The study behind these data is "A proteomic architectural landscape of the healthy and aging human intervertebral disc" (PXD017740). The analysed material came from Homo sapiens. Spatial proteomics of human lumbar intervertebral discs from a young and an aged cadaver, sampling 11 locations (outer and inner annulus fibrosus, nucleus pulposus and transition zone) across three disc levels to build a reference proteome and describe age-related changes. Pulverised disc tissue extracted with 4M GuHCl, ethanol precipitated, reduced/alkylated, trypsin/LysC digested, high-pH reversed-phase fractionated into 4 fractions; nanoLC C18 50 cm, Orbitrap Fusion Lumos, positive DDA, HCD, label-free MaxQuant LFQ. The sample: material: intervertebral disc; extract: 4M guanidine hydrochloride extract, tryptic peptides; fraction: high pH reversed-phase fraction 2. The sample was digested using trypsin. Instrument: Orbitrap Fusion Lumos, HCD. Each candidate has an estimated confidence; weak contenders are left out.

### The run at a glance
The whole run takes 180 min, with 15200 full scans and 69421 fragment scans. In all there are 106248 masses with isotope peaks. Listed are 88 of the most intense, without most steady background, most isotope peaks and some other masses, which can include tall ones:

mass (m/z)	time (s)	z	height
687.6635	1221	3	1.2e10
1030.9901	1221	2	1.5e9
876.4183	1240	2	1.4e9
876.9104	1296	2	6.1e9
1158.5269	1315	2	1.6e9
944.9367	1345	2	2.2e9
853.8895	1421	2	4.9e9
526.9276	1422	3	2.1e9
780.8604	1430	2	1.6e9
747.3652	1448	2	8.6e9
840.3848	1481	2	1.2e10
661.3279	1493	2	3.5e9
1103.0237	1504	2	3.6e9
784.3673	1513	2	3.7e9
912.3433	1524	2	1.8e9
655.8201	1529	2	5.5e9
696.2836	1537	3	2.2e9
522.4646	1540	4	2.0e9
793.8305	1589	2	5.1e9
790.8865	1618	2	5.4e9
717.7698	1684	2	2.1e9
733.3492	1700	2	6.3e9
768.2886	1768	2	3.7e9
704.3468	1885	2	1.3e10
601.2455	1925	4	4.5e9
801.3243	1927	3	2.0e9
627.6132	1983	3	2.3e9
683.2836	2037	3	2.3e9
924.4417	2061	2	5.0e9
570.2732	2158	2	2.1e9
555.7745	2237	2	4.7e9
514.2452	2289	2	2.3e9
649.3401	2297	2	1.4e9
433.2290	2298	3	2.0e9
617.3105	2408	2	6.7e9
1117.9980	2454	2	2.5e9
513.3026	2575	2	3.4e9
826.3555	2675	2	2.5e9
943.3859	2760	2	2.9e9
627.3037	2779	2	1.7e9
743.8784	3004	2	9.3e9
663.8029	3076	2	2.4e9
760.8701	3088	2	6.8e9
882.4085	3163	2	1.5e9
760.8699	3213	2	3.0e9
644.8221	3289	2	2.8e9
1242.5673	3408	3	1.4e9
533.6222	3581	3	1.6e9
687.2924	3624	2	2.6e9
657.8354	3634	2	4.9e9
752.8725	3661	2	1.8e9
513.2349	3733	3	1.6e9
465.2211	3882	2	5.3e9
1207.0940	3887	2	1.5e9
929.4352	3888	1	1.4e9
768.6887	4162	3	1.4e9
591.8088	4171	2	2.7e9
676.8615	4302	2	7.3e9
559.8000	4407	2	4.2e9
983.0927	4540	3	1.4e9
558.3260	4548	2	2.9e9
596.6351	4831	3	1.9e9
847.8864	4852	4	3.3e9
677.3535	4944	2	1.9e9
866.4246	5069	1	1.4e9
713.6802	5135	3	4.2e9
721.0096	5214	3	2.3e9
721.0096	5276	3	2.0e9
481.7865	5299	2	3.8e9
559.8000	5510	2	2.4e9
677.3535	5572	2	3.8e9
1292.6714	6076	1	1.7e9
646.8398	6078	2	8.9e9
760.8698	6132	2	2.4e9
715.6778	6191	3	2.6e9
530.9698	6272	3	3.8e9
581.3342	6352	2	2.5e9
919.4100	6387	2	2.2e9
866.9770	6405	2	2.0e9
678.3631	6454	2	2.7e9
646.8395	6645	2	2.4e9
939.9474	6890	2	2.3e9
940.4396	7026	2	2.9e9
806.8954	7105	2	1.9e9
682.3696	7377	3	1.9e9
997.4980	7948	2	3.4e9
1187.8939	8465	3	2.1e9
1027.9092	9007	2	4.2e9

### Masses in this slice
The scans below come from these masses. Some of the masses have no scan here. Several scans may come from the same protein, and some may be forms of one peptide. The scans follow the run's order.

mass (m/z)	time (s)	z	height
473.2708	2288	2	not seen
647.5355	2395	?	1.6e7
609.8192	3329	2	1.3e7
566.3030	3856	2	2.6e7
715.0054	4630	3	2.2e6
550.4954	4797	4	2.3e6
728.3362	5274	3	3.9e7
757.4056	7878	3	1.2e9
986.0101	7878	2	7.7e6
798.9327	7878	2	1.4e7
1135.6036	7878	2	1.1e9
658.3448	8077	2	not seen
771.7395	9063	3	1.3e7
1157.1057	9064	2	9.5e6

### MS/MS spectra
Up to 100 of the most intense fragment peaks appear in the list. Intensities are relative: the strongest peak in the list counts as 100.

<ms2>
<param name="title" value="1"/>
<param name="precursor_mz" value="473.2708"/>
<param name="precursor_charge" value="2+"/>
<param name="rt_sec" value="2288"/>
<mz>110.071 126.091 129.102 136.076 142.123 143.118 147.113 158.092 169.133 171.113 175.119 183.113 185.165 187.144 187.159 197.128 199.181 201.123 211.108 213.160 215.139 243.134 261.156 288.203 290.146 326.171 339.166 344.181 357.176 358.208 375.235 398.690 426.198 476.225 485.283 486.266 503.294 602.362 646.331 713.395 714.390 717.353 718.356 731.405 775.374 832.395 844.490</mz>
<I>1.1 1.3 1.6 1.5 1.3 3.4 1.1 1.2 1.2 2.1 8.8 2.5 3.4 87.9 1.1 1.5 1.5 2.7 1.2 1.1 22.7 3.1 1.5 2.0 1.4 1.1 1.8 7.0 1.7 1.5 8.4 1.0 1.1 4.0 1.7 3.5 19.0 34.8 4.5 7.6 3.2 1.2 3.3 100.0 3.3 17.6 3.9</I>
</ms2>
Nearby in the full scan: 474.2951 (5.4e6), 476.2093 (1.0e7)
ID: TLEVQSLR - 0.99
Protein: Aggrecan core protein (ACAN, P16112)
Fragment annotation: y1 +R at 175.119; y2 +L at 288.203; y3 +S at 375.235; y4 +Q at 503.294; y5 +V at 602.362; y6 +E at 731.405; y7 +L at 844.490; b2 +TL at 215.139; b3 +E at 344.181; y1-NH3 at 158.092; y3-NH3 at 358.208; y4-H2O at 485.283; y4-NH3 at 486.266; y6-H2O at 713.395; b2-H2O at 197.128; b3-H2O at 326.171; a2 at 187.144; int(SL-H2O) at 183.113; int(SL) at 201.123; int(LE) at 243.134; int(EVQ-H2O) at 339.166; int(EVQ) at 357.176

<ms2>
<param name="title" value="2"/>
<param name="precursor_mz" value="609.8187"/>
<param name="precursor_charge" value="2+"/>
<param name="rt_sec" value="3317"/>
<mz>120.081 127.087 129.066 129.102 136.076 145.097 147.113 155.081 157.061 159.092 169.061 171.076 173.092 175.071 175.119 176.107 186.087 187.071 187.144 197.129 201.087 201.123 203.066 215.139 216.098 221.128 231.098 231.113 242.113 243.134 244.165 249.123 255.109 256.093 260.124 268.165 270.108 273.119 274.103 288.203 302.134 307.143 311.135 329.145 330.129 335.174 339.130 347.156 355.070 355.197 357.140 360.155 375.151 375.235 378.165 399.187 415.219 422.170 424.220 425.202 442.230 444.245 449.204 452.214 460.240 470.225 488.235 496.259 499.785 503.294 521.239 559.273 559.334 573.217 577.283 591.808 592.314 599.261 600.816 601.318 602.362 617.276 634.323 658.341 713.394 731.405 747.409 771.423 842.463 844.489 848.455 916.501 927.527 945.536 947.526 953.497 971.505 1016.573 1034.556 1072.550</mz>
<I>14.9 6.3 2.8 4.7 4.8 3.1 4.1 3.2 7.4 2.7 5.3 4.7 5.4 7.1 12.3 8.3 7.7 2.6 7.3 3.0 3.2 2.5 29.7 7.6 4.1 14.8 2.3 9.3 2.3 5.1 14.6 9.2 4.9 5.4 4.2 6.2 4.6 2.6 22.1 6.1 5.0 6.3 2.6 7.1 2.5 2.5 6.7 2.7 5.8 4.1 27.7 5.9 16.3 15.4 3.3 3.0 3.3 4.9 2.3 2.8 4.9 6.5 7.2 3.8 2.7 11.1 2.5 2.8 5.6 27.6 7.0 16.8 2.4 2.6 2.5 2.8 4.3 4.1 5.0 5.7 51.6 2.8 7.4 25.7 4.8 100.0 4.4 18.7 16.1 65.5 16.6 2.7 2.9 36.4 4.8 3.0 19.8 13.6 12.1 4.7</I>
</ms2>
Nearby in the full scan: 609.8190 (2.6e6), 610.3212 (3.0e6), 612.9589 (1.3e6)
Relative to scan 1, this peptide measures about 273.10 Da heavier. The peaks in common include that scan's y1, y2, y3, y4, y5, y6 and y7. Moved by the same mass: scan 1's b2 to 488.235 (b5 here), b3 to 617.276 (b6 here).
ID: SDATLEVQSLR - 0.99
Protein: Aggrecan core protein (ACAN, P16112)
Fragment annotation: y1 +R at 175.119; y2 +L at 288.203; y3 +S at 375.235; y4 +Q at 503.294; y5 +V at 602.362; y6 +E at 731.405; y7 +L at 844.489; y8 +T at 945.536; y9 +A at 1016.573; b2 +SD at 203.066; b3 +A at 274.103; b4 +T at 375.151; b5 +L at 488.235; b6 +E at 617.276; y6-H2O at 713.394; y8-H2O at 927.527; y9-H2O++ at 499.785; b3-H2O at 256.093; b4-H2O at 357.140; b5-H2O at 470.225; b6-H2O at 599.261; a2 at 175.071; a4 at 347.156; a5 at 460.240; parent-H2O++ at 600.816; int(AT-CO) at 145.097; int(AT-H2O) at 155.081; int(AT) at 173.092; int(DA) at 187.071; int(TL-CO) at 187.144; int(TL-H2O) at 197.129; int(SL) at 201.123; int(TL) at 215.139; int(QS) at 216.098; int(LE) at 243.134; int(ATLE) at 415.219; parent-H2O++ 13C at 601.318

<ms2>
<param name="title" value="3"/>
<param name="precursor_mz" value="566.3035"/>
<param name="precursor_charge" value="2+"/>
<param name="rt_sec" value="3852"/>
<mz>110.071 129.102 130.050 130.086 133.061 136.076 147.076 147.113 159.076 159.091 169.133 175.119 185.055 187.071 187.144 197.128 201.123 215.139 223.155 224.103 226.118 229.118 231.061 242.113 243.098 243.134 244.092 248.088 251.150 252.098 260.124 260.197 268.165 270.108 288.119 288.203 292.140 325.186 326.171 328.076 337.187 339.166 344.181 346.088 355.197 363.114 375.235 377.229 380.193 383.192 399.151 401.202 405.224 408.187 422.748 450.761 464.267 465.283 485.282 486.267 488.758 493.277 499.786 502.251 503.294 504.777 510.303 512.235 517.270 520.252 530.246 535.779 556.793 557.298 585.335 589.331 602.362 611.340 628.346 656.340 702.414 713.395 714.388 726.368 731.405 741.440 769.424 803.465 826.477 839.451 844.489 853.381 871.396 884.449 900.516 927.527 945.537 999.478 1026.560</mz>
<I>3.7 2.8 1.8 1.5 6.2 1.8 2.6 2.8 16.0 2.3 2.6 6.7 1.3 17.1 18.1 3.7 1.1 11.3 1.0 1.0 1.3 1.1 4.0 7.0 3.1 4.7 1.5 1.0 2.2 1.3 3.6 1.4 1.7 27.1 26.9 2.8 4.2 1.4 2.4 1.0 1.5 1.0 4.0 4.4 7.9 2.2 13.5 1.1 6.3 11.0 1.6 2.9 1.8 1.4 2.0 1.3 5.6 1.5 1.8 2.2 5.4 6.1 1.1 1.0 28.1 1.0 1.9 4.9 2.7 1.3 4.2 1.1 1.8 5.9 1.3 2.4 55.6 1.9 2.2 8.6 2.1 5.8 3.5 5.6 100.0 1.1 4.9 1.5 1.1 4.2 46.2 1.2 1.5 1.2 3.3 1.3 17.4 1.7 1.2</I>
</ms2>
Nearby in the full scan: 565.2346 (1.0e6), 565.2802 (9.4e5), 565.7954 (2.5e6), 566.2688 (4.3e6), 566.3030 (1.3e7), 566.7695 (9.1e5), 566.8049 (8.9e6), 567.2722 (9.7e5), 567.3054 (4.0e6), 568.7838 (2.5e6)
Relative to scan 2, this peptide measures about 87.03 Da lighter. The peaks in common include scan 2's y1, y2, y3, y4, y5, y6, y7 and y8. Shifted by that mass: that scan's b3 to 187.071 (b2 here), b4 to 288.119 (b3 here), b5 to 401.202 (b4 here), b6 to 530.246 (b5 here).
ID: DATLEVQSLR - 0.99
Protein: Aggrecan core protein (ACAN, P16112)
Fragment annotation: y1 +R at 175.119; y2 +L at 288.203; y3 +S at 375.235; y4 +Q at 503.294; y5 +V at 602.362; y6 +E at 731.405; y7 +L at 844.489; y7++ at 422.748; y8 +T at 945.537; b2 +DA at 187.071; b3 +T at 288.119; b4 +L at 401.202; b5 +E at 530.246; y4-H2O at 485.282; y4-NH3 at 486.267; y5-NH3 at 585.335; y6-H2O at 713.395; y7-H2O at 826.477; y8-H2O at 927.527; y8-H2O++ at 464.267; y9-H2O++ at 499.786; b3-H2O at 270.108; b4-H2O at 383.192; b5-H2O at 512.235; a2 at 159.076; a3 at 260.124; a5 at 502.251; parent-H2O++ at 557.298; int(TL-CO) at 187.144; int(TL-H2O) at 197.128; int(SL) at 201.123; int(TL) at 215.139; int(EV) at 229.118; int(LE) at 243.134; int(TLE-H2O) at 326.171; int(TLE) at 344.181

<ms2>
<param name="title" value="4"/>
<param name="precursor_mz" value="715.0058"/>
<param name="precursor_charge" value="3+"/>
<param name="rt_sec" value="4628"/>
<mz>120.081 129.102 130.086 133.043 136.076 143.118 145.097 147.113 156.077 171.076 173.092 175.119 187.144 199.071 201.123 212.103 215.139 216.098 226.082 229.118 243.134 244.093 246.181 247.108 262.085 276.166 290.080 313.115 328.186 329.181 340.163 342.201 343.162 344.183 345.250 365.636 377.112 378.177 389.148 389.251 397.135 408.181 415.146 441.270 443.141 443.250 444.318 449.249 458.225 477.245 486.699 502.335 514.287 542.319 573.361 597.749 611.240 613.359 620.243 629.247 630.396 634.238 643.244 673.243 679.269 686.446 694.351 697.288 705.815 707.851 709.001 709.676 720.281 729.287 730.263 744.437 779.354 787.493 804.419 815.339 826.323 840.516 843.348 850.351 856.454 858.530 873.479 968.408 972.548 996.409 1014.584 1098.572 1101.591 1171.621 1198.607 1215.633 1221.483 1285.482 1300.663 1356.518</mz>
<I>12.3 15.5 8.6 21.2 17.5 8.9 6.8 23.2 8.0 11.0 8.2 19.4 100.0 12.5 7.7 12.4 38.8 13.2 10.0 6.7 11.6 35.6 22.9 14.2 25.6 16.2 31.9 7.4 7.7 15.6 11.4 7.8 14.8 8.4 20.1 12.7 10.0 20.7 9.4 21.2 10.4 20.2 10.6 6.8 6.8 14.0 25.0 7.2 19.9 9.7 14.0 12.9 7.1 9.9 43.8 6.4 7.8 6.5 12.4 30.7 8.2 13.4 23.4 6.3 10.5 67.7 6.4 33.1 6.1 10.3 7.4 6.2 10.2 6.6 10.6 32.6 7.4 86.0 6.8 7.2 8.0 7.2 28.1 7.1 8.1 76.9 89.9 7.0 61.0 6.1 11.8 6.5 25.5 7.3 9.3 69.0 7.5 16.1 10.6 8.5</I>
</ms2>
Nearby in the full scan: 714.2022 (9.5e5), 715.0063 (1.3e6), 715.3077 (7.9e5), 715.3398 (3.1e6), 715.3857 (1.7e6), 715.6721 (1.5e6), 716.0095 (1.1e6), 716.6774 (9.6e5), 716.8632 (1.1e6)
ID: C[+57.0215]EVM[+15.9949]HGIED[-18.0106]SEATLEVVVK - 0.40; C[+57.0215]EVM[+15.9949]HGIEDS[-18.0106]EATLEVVVK - 0.25; C[+57.0215]EVM[+15.9949]HGIEDSE[-18.0106]ATLEVVVK - 0.20
The site of the modification is ambiguous.
Protein: Aggrecan core protein (ACAN, P16112)
Fragment annotation (first sequence): y1 +K at 147.113; y2 +V at 246.181; y3 +V at 345.250; y4 +V at 444.318; y5 +E at 573.361; y6 +L at 686.446; y7 +T at 787.493; y8 +A at 858.530; y11 +D[-18.0106]SE at 1171.621; y12 +E at 1300.663; y15++ +HGI at 804.419; b2 +C[+57.0215]E at 290.080; b3 +V at 389.148; b5 +M[+15.9949]H at 673.243; b6 +G at 730.263; b6++ at 365.636; b7 +I at 843.348; b8++ +E at 486.699; b11 +D[-18.0106]SE at 1285.482; b11++ at 643.244; b12 +A at 1356.518; b13++ +T at 729.287; b15++ +LE at 850.351; y1-H2O at 129.102; y1-NH3 at 130.086; y8-H2O at 840.516; b7-CH4SO at 779.354; b11-CH4SO at 1221.483; b11-H2O++ at 634.238; b13-H2O++ at 720.281; a1 at 133.043; a2 at 262.085; parent-H2O+++ at 709.001; int(EVV) at 328.186; int(LEV) at 342.201; int(TLE) at 344.183; int(LEVV) at 441.270; int(ED[-18.0106]SE) at 443.141; int(TLEV) at 443.250

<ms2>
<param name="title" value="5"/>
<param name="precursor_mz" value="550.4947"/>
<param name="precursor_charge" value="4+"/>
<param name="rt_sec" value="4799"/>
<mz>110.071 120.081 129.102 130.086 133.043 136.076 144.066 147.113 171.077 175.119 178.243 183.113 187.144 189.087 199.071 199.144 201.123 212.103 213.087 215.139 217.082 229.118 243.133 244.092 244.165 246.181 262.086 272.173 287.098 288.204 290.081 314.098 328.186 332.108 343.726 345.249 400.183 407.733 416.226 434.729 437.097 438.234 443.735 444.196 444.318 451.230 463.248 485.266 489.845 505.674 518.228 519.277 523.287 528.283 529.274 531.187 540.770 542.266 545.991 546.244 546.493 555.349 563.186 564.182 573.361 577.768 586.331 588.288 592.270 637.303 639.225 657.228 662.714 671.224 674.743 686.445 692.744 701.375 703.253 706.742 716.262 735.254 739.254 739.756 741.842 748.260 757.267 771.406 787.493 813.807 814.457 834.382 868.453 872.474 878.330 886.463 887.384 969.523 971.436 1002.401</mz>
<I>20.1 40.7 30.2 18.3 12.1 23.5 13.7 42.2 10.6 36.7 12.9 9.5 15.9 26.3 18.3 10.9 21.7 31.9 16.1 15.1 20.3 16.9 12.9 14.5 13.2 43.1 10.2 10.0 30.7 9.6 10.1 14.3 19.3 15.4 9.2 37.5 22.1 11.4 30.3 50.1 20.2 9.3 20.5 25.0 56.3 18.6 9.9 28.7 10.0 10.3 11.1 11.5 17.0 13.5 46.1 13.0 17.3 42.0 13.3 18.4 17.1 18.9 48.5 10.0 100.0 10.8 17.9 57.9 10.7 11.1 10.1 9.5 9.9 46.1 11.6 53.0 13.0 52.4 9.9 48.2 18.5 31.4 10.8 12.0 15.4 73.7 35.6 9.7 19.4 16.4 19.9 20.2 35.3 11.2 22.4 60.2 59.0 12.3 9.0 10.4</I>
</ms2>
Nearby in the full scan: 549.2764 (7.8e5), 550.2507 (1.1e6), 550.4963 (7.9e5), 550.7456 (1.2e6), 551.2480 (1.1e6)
ID: C[+57.0215]EVM[+15.9949]HGIEDSEATLEVVVK and a calcium ion in place of two protons (+37.947 Da), position not fixed by the fragments - 0.85
Protein: Aggrecan core protein (ACAN, P16112)
Fragment annotation: y1 +K at 147.113; y2 +V at 246.181; y3 +V at 345.249; y4 +V at 444.318; y5 +E at 573.361; y6 +L at 686.445; y6++ at 343.726; y7 +T at 787.493; y17+++ at 637.303; b2 +C[+57.0215]E at 290.081; b8++ at 505.674; b9++ +D at 563.186; b11++ +SE at 671.224; b12++ +A at 706.742; b13++ +T at 757.267; b14++ +L at 813.807; b15++ +E at 878.330; y1-H2O at 129.102; y1-NH3 at 130.086; y5-H2O at 555.349; b13-H2O++ at 748.260; a1 at 133.043; a2 at 262.086; parent-H2O++++ at 545.991; parent-NH3++++ at 546.244; int(DSE-H2O) at 314.098; int(EVV) at 328.186; int(DSE) at 332.108; immonium H at 110.071; parent-NH3++++ 13C at 546.493

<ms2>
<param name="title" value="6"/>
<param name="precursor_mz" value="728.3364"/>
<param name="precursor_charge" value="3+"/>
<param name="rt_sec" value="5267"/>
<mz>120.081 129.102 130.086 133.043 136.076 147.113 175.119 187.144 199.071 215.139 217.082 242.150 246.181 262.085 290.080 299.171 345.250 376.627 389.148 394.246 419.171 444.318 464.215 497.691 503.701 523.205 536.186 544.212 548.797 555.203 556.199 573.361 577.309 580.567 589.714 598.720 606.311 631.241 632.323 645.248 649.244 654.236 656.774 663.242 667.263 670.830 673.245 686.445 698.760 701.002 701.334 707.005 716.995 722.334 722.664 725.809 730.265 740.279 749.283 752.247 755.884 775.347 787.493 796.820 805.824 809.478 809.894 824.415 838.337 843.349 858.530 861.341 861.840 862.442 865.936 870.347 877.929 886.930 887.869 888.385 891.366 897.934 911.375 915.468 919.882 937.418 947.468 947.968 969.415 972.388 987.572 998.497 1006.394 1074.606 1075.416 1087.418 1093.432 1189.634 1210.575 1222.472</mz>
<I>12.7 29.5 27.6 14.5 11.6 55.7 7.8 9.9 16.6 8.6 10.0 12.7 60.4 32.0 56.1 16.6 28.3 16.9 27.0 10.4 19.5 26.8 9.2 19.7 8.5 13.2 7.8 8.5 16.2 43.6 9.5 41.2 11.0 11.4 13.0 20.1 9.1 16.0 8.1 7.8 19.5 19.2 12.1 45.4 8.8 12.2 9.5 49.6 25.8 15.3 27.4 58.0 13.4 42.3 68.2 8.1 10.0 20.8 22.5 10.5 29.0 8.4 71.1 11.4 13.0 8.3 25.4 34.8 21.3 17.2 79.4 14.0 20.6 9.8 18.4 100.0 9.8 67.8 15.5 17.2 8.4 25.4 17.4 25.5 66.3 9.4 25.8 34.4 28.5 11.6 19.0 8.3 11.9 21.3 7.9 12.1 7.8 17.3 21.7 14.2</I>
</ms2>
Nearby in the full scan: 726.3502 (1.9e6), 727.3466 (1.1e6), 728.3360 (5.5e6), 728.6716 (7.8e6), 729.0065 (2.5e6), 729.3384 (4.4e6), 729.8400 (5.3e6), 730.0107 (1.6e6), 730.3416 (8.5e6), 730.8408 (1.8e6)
Against scan 5, the neutral mass is about 15.96 Da lighter. Shared peaks include scan 5's b2, y1, y2, y3, y4, y5, y6 and y7. Shifted by that mass, divided by the ion's charge: that scan's b8++ to 497.691, b9++ to 555.203, b11++ to 663.242, b12++ to 698.760, b13++ to 749.283.
ID: C[+57.0215]EVM[+15.9949]HGIEDSEATLEVVVK with a sodium ion in place of a proton (+21.982 Da) (unlocalised) - 0.90
Protein: Aggrecan core protein (ACAN, P16112)
Fragment annotation: y1 +K at 147.113; y2 +V at 246.181; y3 +V at 345.250; y4 +V at 444.318; y5 +E at 573.361; y6 +L at 686.445; y7 +T at 787.493; y7++ at 394.246; y8 +A at 858.530; y9 +E at 987.572; y10 +S at 1074.606; y11 +D at 1189.634; y12++ +E[+21.9819] at 670.830; y14++ +GI at 755.884; y15++ +H at 824.415; y16++ +M[+15.9949] at 897.934; y17++ +V at 947.468; b2 +C[+57.0215]E at 290.080; b3 +V at 389.148; b4 +M[+15.9949] at 536.186; b5 +H at 673.245; b6 +G at 730.265; b7 +I at 843.349; b8++ +E[+21.9819] at 497.691; b9++ +D at 555.203; b10++ +S at 598.720; b11++ +E at 663.242; b12++ +A at 698.760; b13++ +T at 749.283; b14++ +L at 805.824; b15++ +E at 870.347; b16++ +V at 919.882; b17++ +V at 969.415; y1-H2O at 129.102; y1-NH3 at 130.086; y16-CH4SO++ at 865.936; y17-CH4SO++ at 915.468; b10-H2O++ at 589.714; b11-H2O++ at 654.236; b13-H2O++ at 740.279; b14-H2O++ at 796.820; b15-H2O++ at 861.341; a1 at 133.043; a2 at 262.085; a5 at 645.248; parent-CH4SO+++ at 707.005; parent-H2O+++ at 722.334; parent-NH3+++ at 722.664; int(TL-CO) at 187.144; int(SE-H2O) at 199.071; int(TL) at 215.139; int(SE) at 217.082; b15-H2O++ 13C at 861.840; y17++ 13C at 947.968

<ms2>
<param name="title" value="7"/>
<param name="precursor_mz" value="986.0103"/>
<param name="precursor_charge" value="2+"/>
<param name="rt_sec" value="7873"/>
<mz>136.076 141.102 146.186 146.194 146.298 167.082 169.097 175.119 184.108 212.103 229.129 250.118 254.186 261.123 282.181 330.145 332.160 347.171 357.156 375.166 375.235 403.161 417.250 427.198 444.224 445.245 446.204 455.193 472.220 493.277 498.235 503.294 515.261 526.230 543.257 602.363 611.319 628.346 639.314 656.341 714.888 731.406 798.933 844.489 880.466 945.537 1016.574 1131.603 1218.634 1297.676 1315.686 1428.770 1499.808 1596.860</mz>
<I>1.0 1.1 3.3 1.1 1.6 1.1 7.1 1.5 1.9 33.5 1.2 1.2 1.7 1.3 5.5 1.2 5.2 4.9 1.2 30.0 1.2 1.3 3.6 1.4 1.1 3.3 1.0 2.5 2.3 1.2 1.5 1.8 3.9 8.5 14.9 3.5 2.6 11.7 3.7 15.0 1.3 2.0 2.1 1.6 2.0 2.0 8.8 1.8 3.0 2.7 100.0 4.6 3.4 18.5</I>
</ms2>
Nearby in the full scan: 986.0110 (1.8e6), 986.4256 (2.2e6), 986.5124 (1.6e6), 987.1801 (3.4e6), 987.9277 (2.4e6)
Against scan 2, the neutral mass is about 752.38 Da heavier. Shared peaks include that scan's y1, y3, y4, y5, y6, y7, y8 and y9.
ID: PNYPAIPSDATLEVQSLR - 0.98
Protein: Aggrecan core protein (ACAN, P16112)
Fragment annotation: y1 +R at 175.119; y3 +SL at 375.235; y4 +Q at 503.294; y5 +V at 602.363; y6 +E at 731.406; y7 +L at 844.489; y8 +T at 945.537; y9 +A at 1016.574; y10 +D at 1131.603; y11 +S at 1218.634; y12 +P at 1315.686; y13 +I at 1428.770; y13++ at 714.888; y14 +A at 1499.808; y15 +P at 1596.860; y15++ at 798.933; y16++ +Y at 880.466; b2 +PN at 212.103; b3 +Y at 375.166; b4 +P at 472.220; b5 +A at 543.257; b6 +I at 656.341; y12-H2O at 1297.676; b3-H2O at 357.156; b4-NH3 at 455.193; b5-NH3 at 526.230; b6-NH3 at 639.314; a2 at 184.108; a3 at 347.171; a4 at 444.224; a5 at 515.261; a6 at 628.346; int(PA-CO) at 141.102; int(PA) at 169.097; int(YP) at 261.123; int(PAI) at 282.181; int(YPA) at 332.160; int(YPAI) at 445.245; int(NYPA) at 446.204; immonium Y at 136.076

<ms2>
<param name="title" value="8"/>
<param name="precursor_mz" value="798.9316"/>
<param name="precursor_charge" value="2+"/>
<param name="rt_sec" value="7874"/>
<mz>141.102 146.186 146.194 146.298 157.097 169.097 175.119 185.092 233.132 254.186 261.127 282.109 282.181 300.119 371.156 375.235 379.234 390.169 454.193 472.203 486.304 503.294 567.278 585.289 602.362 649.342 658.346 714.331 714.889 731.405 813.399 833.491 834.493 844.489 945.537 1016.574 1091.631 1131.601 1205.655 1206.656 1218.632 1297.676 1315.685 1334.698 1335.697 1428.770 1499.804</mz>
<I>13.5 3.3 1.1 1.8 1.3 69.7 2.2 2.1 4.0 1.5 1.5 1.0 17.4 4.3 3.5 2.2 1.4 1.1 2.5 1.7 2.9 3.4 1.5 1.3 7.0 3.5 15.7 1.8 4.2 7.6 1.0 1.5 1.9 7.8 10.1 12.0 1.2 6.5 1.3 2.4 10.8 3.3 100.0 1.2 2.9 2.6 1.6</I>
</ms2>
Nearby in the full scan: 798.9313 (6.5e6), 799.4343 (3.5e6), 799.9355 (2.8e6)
Relative to scan 7, the neutral mass is about 374.16 Da lighter. The two peak together, so the shorter may have broken off the longer in the ion source. Shared peaks include scan 7's y8, y9, y10, y11, y12, y13, y13++ and y14. Moved by the same mass: that scan's b5 to 169.097 (b2 here), b6 to 282.181 (b3 here).
ID: PAIPSDATLEVQSLR - 0.99
Protein: Aggrecan core protein (ACAN, P16112)
Fragment annotation: y1 +R at 175.119; y3 +SL at 375.235; y4 +Q at 503.294; y5 +V at 602.362; y6 +E at 731.405; y7 +L at 844.489; y8 +T at 945.537; y9 +A at 1016.574; y10 +D at 1131.601; y11 +S at 1218.632; y12 +P at 1315.685; y12++ at 658.346; y13 +I at 1428.770; y13++ at 714.889; y14 +A at 1499.804; b2 +PA at 169.097; b3 +I at 282.181; b4 +P at 379.234; y12-H2O at 1297.676; y12-H2O++ at 649.342; a2 at 141.102; a3 at 254.186; int(PS-CO) at 157.097; int(PS) at 185.092; int(PSD-H2O) at 282.109; int(PSD) at 300.119; int(PSDA) at 371.156; int(PSDAT) at 472.203; int(PSDATL) at 585.289

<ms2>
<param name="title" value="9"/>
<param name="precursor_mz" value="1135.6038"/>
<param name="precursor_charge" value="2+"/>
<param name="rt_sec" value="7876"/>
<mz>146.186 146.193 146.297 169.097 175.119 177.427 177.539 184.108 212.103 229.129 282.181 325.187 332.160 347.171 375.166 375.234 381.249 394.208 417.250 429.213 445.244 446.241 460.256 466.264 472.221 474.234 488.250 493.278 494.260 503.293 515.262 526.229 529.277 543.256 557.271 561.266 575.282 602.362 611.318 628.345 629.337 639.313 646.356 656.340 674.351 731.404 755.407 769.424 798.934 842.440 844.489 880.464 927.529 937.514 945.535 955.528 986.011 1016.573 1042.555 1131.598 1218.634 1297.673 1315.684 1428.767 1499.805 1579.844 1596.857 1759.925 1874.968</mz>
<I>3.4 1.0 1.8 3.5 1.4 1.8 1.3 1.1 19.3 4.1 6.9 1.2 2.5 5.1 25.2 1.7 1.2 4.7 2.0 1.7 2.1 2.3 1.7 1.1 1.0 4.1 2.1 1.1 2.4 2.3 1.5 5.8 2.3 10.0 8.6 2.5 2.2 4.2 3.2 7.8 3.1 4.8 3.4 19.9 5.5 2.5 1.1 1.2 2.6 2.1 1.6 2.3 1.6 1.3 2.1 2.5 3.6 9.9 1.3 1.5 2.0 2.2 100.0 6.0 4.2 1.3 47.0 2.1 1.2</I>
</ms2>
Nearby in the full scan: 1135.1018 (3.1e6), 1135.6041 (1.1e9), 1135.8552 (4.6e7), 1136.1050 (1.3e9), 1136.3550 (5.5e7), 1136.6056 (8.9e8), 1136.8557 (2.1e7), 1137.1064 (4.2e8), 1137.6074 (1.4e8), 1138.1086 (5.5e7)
Against scan 7, the neutral mass is about 299.19 Da heavier. The two peak together, so the shorter may have broken off the longer in the ion source. Shared peaks include scan 7's y10, y11, y12, y13, y14, y15, y15++ and y16++. Shifted by that mass: scan 7's b3 to 674.351 (b6 here), b5 to 842.440 (b8 here), b6 to 955.528 (b9 here).
ID: VSLPNYPAIPSDATLEVQSLR - 0.99
Protein: Aggrecan core protein (ACAN, P16112)
Fragment annotation: y1 +R at 175.119; y3 +SL at 375.234; y4 +Q at 503.293; y5 +V at 602.362; y6 +E at 731.404; y7 +L at 844.489; y8 +T at 945.535; y9 +A at 1016.573; y10 +D at 1131.598; y11 +S at 1218.634; y12 +P at 1315.684; y13 +I at 1428.767; y14 +A at 1499.805; y15 +P at 1596.857; y15++ at 798.934; y16 +Y at 1759.925; y16++ at 880.464; y18++ +PN at 986.011; y19++ +L at 1042.555; b6 at 674.351; b8 +PA at 842.440; b9 +I at 955.528; y8-H2O at 927.529; y12-H2O at 1297.673; y15-NH3 at 1579.844; b2-H2O at 169.097; b3-H2O at 282.181; b5-H2O at 493.278; b5-NH3 at 494.260; b6-H2O at 656.340; b9-H2O at 937.514; a6 at 646.356; int(PN-CO) at 184.108; int(PN) at 212.103; int(LPN) at 325.187; int(YPA) at 332.160; int(PNY) at 375.166; int(YPAI) at 445.244; int(PAIPS) at 466.264; int(PNYP) at 472.221; int(LPNY) at 488.250; int(PNYPA) at 543.256

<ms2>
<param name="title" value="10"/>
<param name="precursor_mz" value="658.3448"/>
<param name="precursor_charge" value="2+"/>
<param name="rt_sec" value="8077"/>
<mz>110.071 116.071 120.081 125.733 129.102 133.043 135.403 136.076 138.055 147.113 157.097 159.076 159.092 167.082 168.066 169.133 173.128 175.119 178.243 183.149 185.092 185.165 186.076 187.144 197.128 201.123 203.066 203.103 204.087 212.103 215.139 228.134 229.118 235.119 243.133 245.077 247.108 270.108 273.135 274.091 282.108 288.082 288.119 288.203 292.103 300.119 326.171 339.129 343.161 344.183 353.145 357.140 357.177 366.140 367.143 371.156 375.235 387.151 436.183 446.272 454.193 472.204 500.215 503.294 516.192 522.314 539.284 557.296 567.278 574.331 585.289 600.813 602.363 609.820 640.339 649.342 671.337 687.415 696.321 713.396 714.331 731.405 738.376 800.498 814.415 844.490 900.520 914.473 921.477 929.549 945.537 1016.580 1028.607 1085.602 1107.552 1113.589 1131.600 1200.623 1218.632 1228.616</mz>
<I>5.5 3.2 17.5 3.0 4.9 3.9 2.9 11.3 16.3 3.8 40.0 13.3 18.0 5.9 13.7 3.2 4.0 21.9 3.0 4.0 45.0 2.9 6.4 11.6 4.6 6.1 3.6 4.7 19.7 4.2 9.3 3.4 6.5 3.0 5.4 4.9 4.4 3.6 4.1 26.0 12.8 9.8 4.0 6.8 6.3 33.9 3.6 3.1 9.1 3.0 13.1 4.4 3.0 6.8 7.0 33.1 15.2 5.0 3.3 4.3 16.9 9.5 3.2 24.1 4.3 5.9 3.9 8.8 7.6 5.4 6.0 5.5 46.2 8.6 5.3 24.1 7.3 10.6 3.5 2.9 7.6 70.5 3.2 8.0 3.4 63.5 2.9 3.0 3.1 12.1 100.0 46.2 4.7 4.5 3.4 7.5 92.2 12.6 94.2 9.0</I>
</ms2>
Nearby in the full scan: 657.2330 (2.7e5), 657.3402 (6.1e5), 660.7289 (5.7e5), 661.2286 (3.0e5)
Relative to scan 2, this peptide measures about 97.05 Da heavier. Shared peaks include scan 2's y2, y3, y4, y5, y6, y7, y8 and y9. Shifted by that mass: scan 2's b2 to 300.119 (b3 here), b3 to 371.156 (b4 here), b4 to 472.204 (b5 here), b5 to 585.289 (b6 here), b6 to 714.331 (b7 here).
ID: PSDATLEVQSLR - 0.99
Protein: Aggrecan core protein (ACAN, P16112)
Fragment annotation: y1 +R at 175.119; y2 +L at 288.203; y3 +S at 375.235; y4 +Q at 503.294; y5 +V at 602.363; y6 +E at 731.405; y7 +L at 844.490; y8 +T at 945.537; y9 +A at 1016.580; y10 +D at 1131.600; y11 +S at 1218.632; y11++ at 609.820; b2 +PS at 185.092; b3 +D at 300.119; b4 +A at 371.156; b5 +T at 472.204; b6 +L at 585.289; b7 +E at 714.331; y6-H2O at 713.396; y10-H2O at 1113.589; y10-H2O++ at 557.296; y11-H2O at 1200.623; y11-H2O++ at 600.813; b2-H2O at 167.082; b3-H2O at 282.108; b4-H2O at 353.145; b5-H2O at 454.193; b6-H2O at 567.278; b7-H2O at 696.321; a2 at 157.097; a4 at 343.161; parent-H2O++ at 649.342; int(SL-CO) at 173.128; int(TL-CO) at 187.144; int(TL-H2O) at 197.128; int(SL) at 201.123; int(SD) at 203.066; int(TL) at 215.139; int(VQ) at 228.134; int(EV) at 229.118; int(LE) at 243.133; int(DAT-H2O) at 270.108; int(DAT) at 288.119; int(TLE-H2O) at 326.171; int(TLE) at 344.183; int(EVQ) at 357.177

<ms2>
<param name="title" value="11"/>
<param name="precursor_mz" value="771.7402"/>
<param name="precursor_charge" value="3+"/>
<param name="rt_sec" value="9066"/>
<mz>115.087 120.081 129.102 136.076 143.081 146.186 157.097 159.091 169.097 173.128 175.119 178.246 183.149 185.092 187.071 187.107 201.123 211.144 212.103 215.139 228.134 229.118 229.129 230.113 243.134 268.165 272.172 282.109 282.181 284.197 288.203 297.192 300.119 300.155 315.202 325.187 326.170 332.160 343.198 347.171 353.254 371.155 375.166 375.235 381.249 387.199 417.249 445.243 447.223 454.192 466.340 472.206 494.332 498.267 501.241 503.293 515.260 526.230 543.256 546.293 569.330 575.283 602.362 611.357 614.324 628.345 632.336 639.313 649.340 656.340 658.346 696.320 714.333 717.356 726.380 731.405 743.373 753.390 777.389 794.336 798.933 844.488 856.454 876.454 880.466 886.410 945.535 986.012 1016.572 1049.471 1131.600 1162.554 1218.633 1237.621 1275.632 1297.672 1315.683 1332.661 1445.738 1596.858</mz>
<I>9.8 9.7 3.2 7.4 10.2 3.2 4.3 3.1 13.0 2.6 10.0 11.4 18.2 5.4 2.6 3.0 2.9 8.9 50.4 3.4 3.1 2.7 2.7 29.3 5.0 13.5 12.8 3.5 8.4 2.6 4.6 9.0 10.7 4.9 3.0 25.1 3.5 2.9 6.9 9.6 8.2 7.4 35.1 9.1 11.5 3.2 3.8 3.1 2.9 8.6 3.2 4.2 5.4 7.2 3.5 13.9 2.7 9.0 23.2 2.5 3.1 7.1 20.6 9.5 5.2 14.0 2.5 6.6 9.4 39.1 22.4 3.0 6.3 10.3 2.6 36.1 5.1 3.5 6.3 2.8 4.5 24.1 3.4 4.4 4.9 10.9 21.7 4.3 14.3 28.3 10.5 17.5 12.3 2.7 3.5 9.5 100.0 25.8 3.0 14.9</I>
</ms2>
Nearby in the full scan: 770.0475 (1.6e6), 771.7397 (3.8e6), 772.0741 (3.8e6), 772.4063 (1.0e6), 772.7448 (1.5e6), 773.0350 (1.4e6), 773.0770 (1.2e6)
Relative to scan 9, the neutral mass is about 43.01 Da heavier. The peaks in common include that scan's y9, y10, y11, y12, y15, y15++, y16++ and y18++. Shifted by that mass: that scan's b6 to 717.356.
ID: [+43.0058]-VSLPNYPAIPSDATLEVQSLR - 0.90
Protein: Aggrecan core protein (ACAN, P16112)
Fragment annotation: y1 +R at 175.119; y2 +L at 288.203; y3 +S at 375.235; y4 +Q at 503.293; y5 +V at 602.362; y6 +E at 731.405; y7 +L at 844.488; y8 +T at 945.535; y9 +A at 1016.572; y10 +D at 1131.600; y11 +S at 1218.633; y12 +P at 1315.683; y12++ at 658.346; y15 +PAI at 1596.858; y15++ at 798.933; y16++ +Y at 880.466; y18++ +PN at 986.012; b1 +[+43.0058]-V at 143.081; b2 +S at 230.113; b3 +L at 343.198; b6 +PNY at 717.356; y12-H2O at 1297.672; y12-H2O++ at 649.340; b2-H2O at 212.103; b3-H2O at 325.187; a1 at 115.087; a3 at 315.202; int(PS-CO) at 157.097; int(PA) at 169.097; int(SL-CO) at 173.128; int(LP-CO) at 183.149; int(PS) at 185.092; int(DA) at 187.071; int(SL) at 201.123; int(LP) at 211.144; int(TL) at 215.139; int(VQ) at 228.134; int(EV) at 229.118; int(LE) at 243.134; int(PSD-H2O) at 282.109; int(PAI) at 282.181; int(PSD) at 300.119; int(YPA) at 332.160; int(PSDA) at 371.155; int(PNY) at 375.166; int(YPAI) at 445.243; int(PSDAT) at 472.206; int(PNYPA) at 543.256; int(PNYPAI) at 656.340; immonium Y at 136.076

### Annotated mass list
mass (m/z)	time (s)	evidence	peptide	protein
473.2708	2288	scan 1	TLEVQSLR	ACAN
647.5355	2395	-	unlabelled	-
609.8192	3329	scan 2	SDATLEVQSLR	ACAN
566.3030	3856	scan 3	DATLEVQSLR	ACAN
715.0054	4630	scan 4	C[+57.0215]EVM[+15.9949]HGIED[-18.0106]SEATLEVVVK (site uncertain)	ACAN
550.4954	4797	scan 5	C[+57.0215]EVM[+15.9949]HGIEDSEATLEVVVK with a calcium ion in place of two protons (+37.947 Da) (unlocalised)	ACAN
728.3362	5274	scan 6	C[+57.0215]EVM[+15.9949]HGIEDSEATLEVVVK and a sodium ion in place of a proton (+21.982 Da), position not fixed by the fragments	ACAN
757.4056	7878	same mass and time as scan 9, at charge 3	VSLPNYPAIPSDATLEVQSLR	ACAN
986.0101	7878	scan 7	PNYPAIPSDATLEVQSLR	ACAN
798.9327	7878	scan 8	PAIPSDATLEVQSLR	ACAN
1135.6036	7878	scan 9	VSLPNYPAIPSDATLEVQSLR	ACAN
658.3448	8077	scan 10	PSDATLEVQSLR	ACAN
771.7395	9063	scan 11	[+43.0058]-VSLPNYPAIPSDATLEVQSLR	ACAN
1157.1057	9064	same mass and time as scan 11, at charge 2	[+43.0058]-VSLPNYPAIPSDATLEVQSLR	ACAN

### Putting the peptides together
- Scans 1, 2, 3, 4, 5, 6, 7, 8, 9, 10 and 11: 8 peptides of Aggrecan core protein (ACAN, P16112). These scans cover residues 104-124 and 133-151 of its 2530 residues.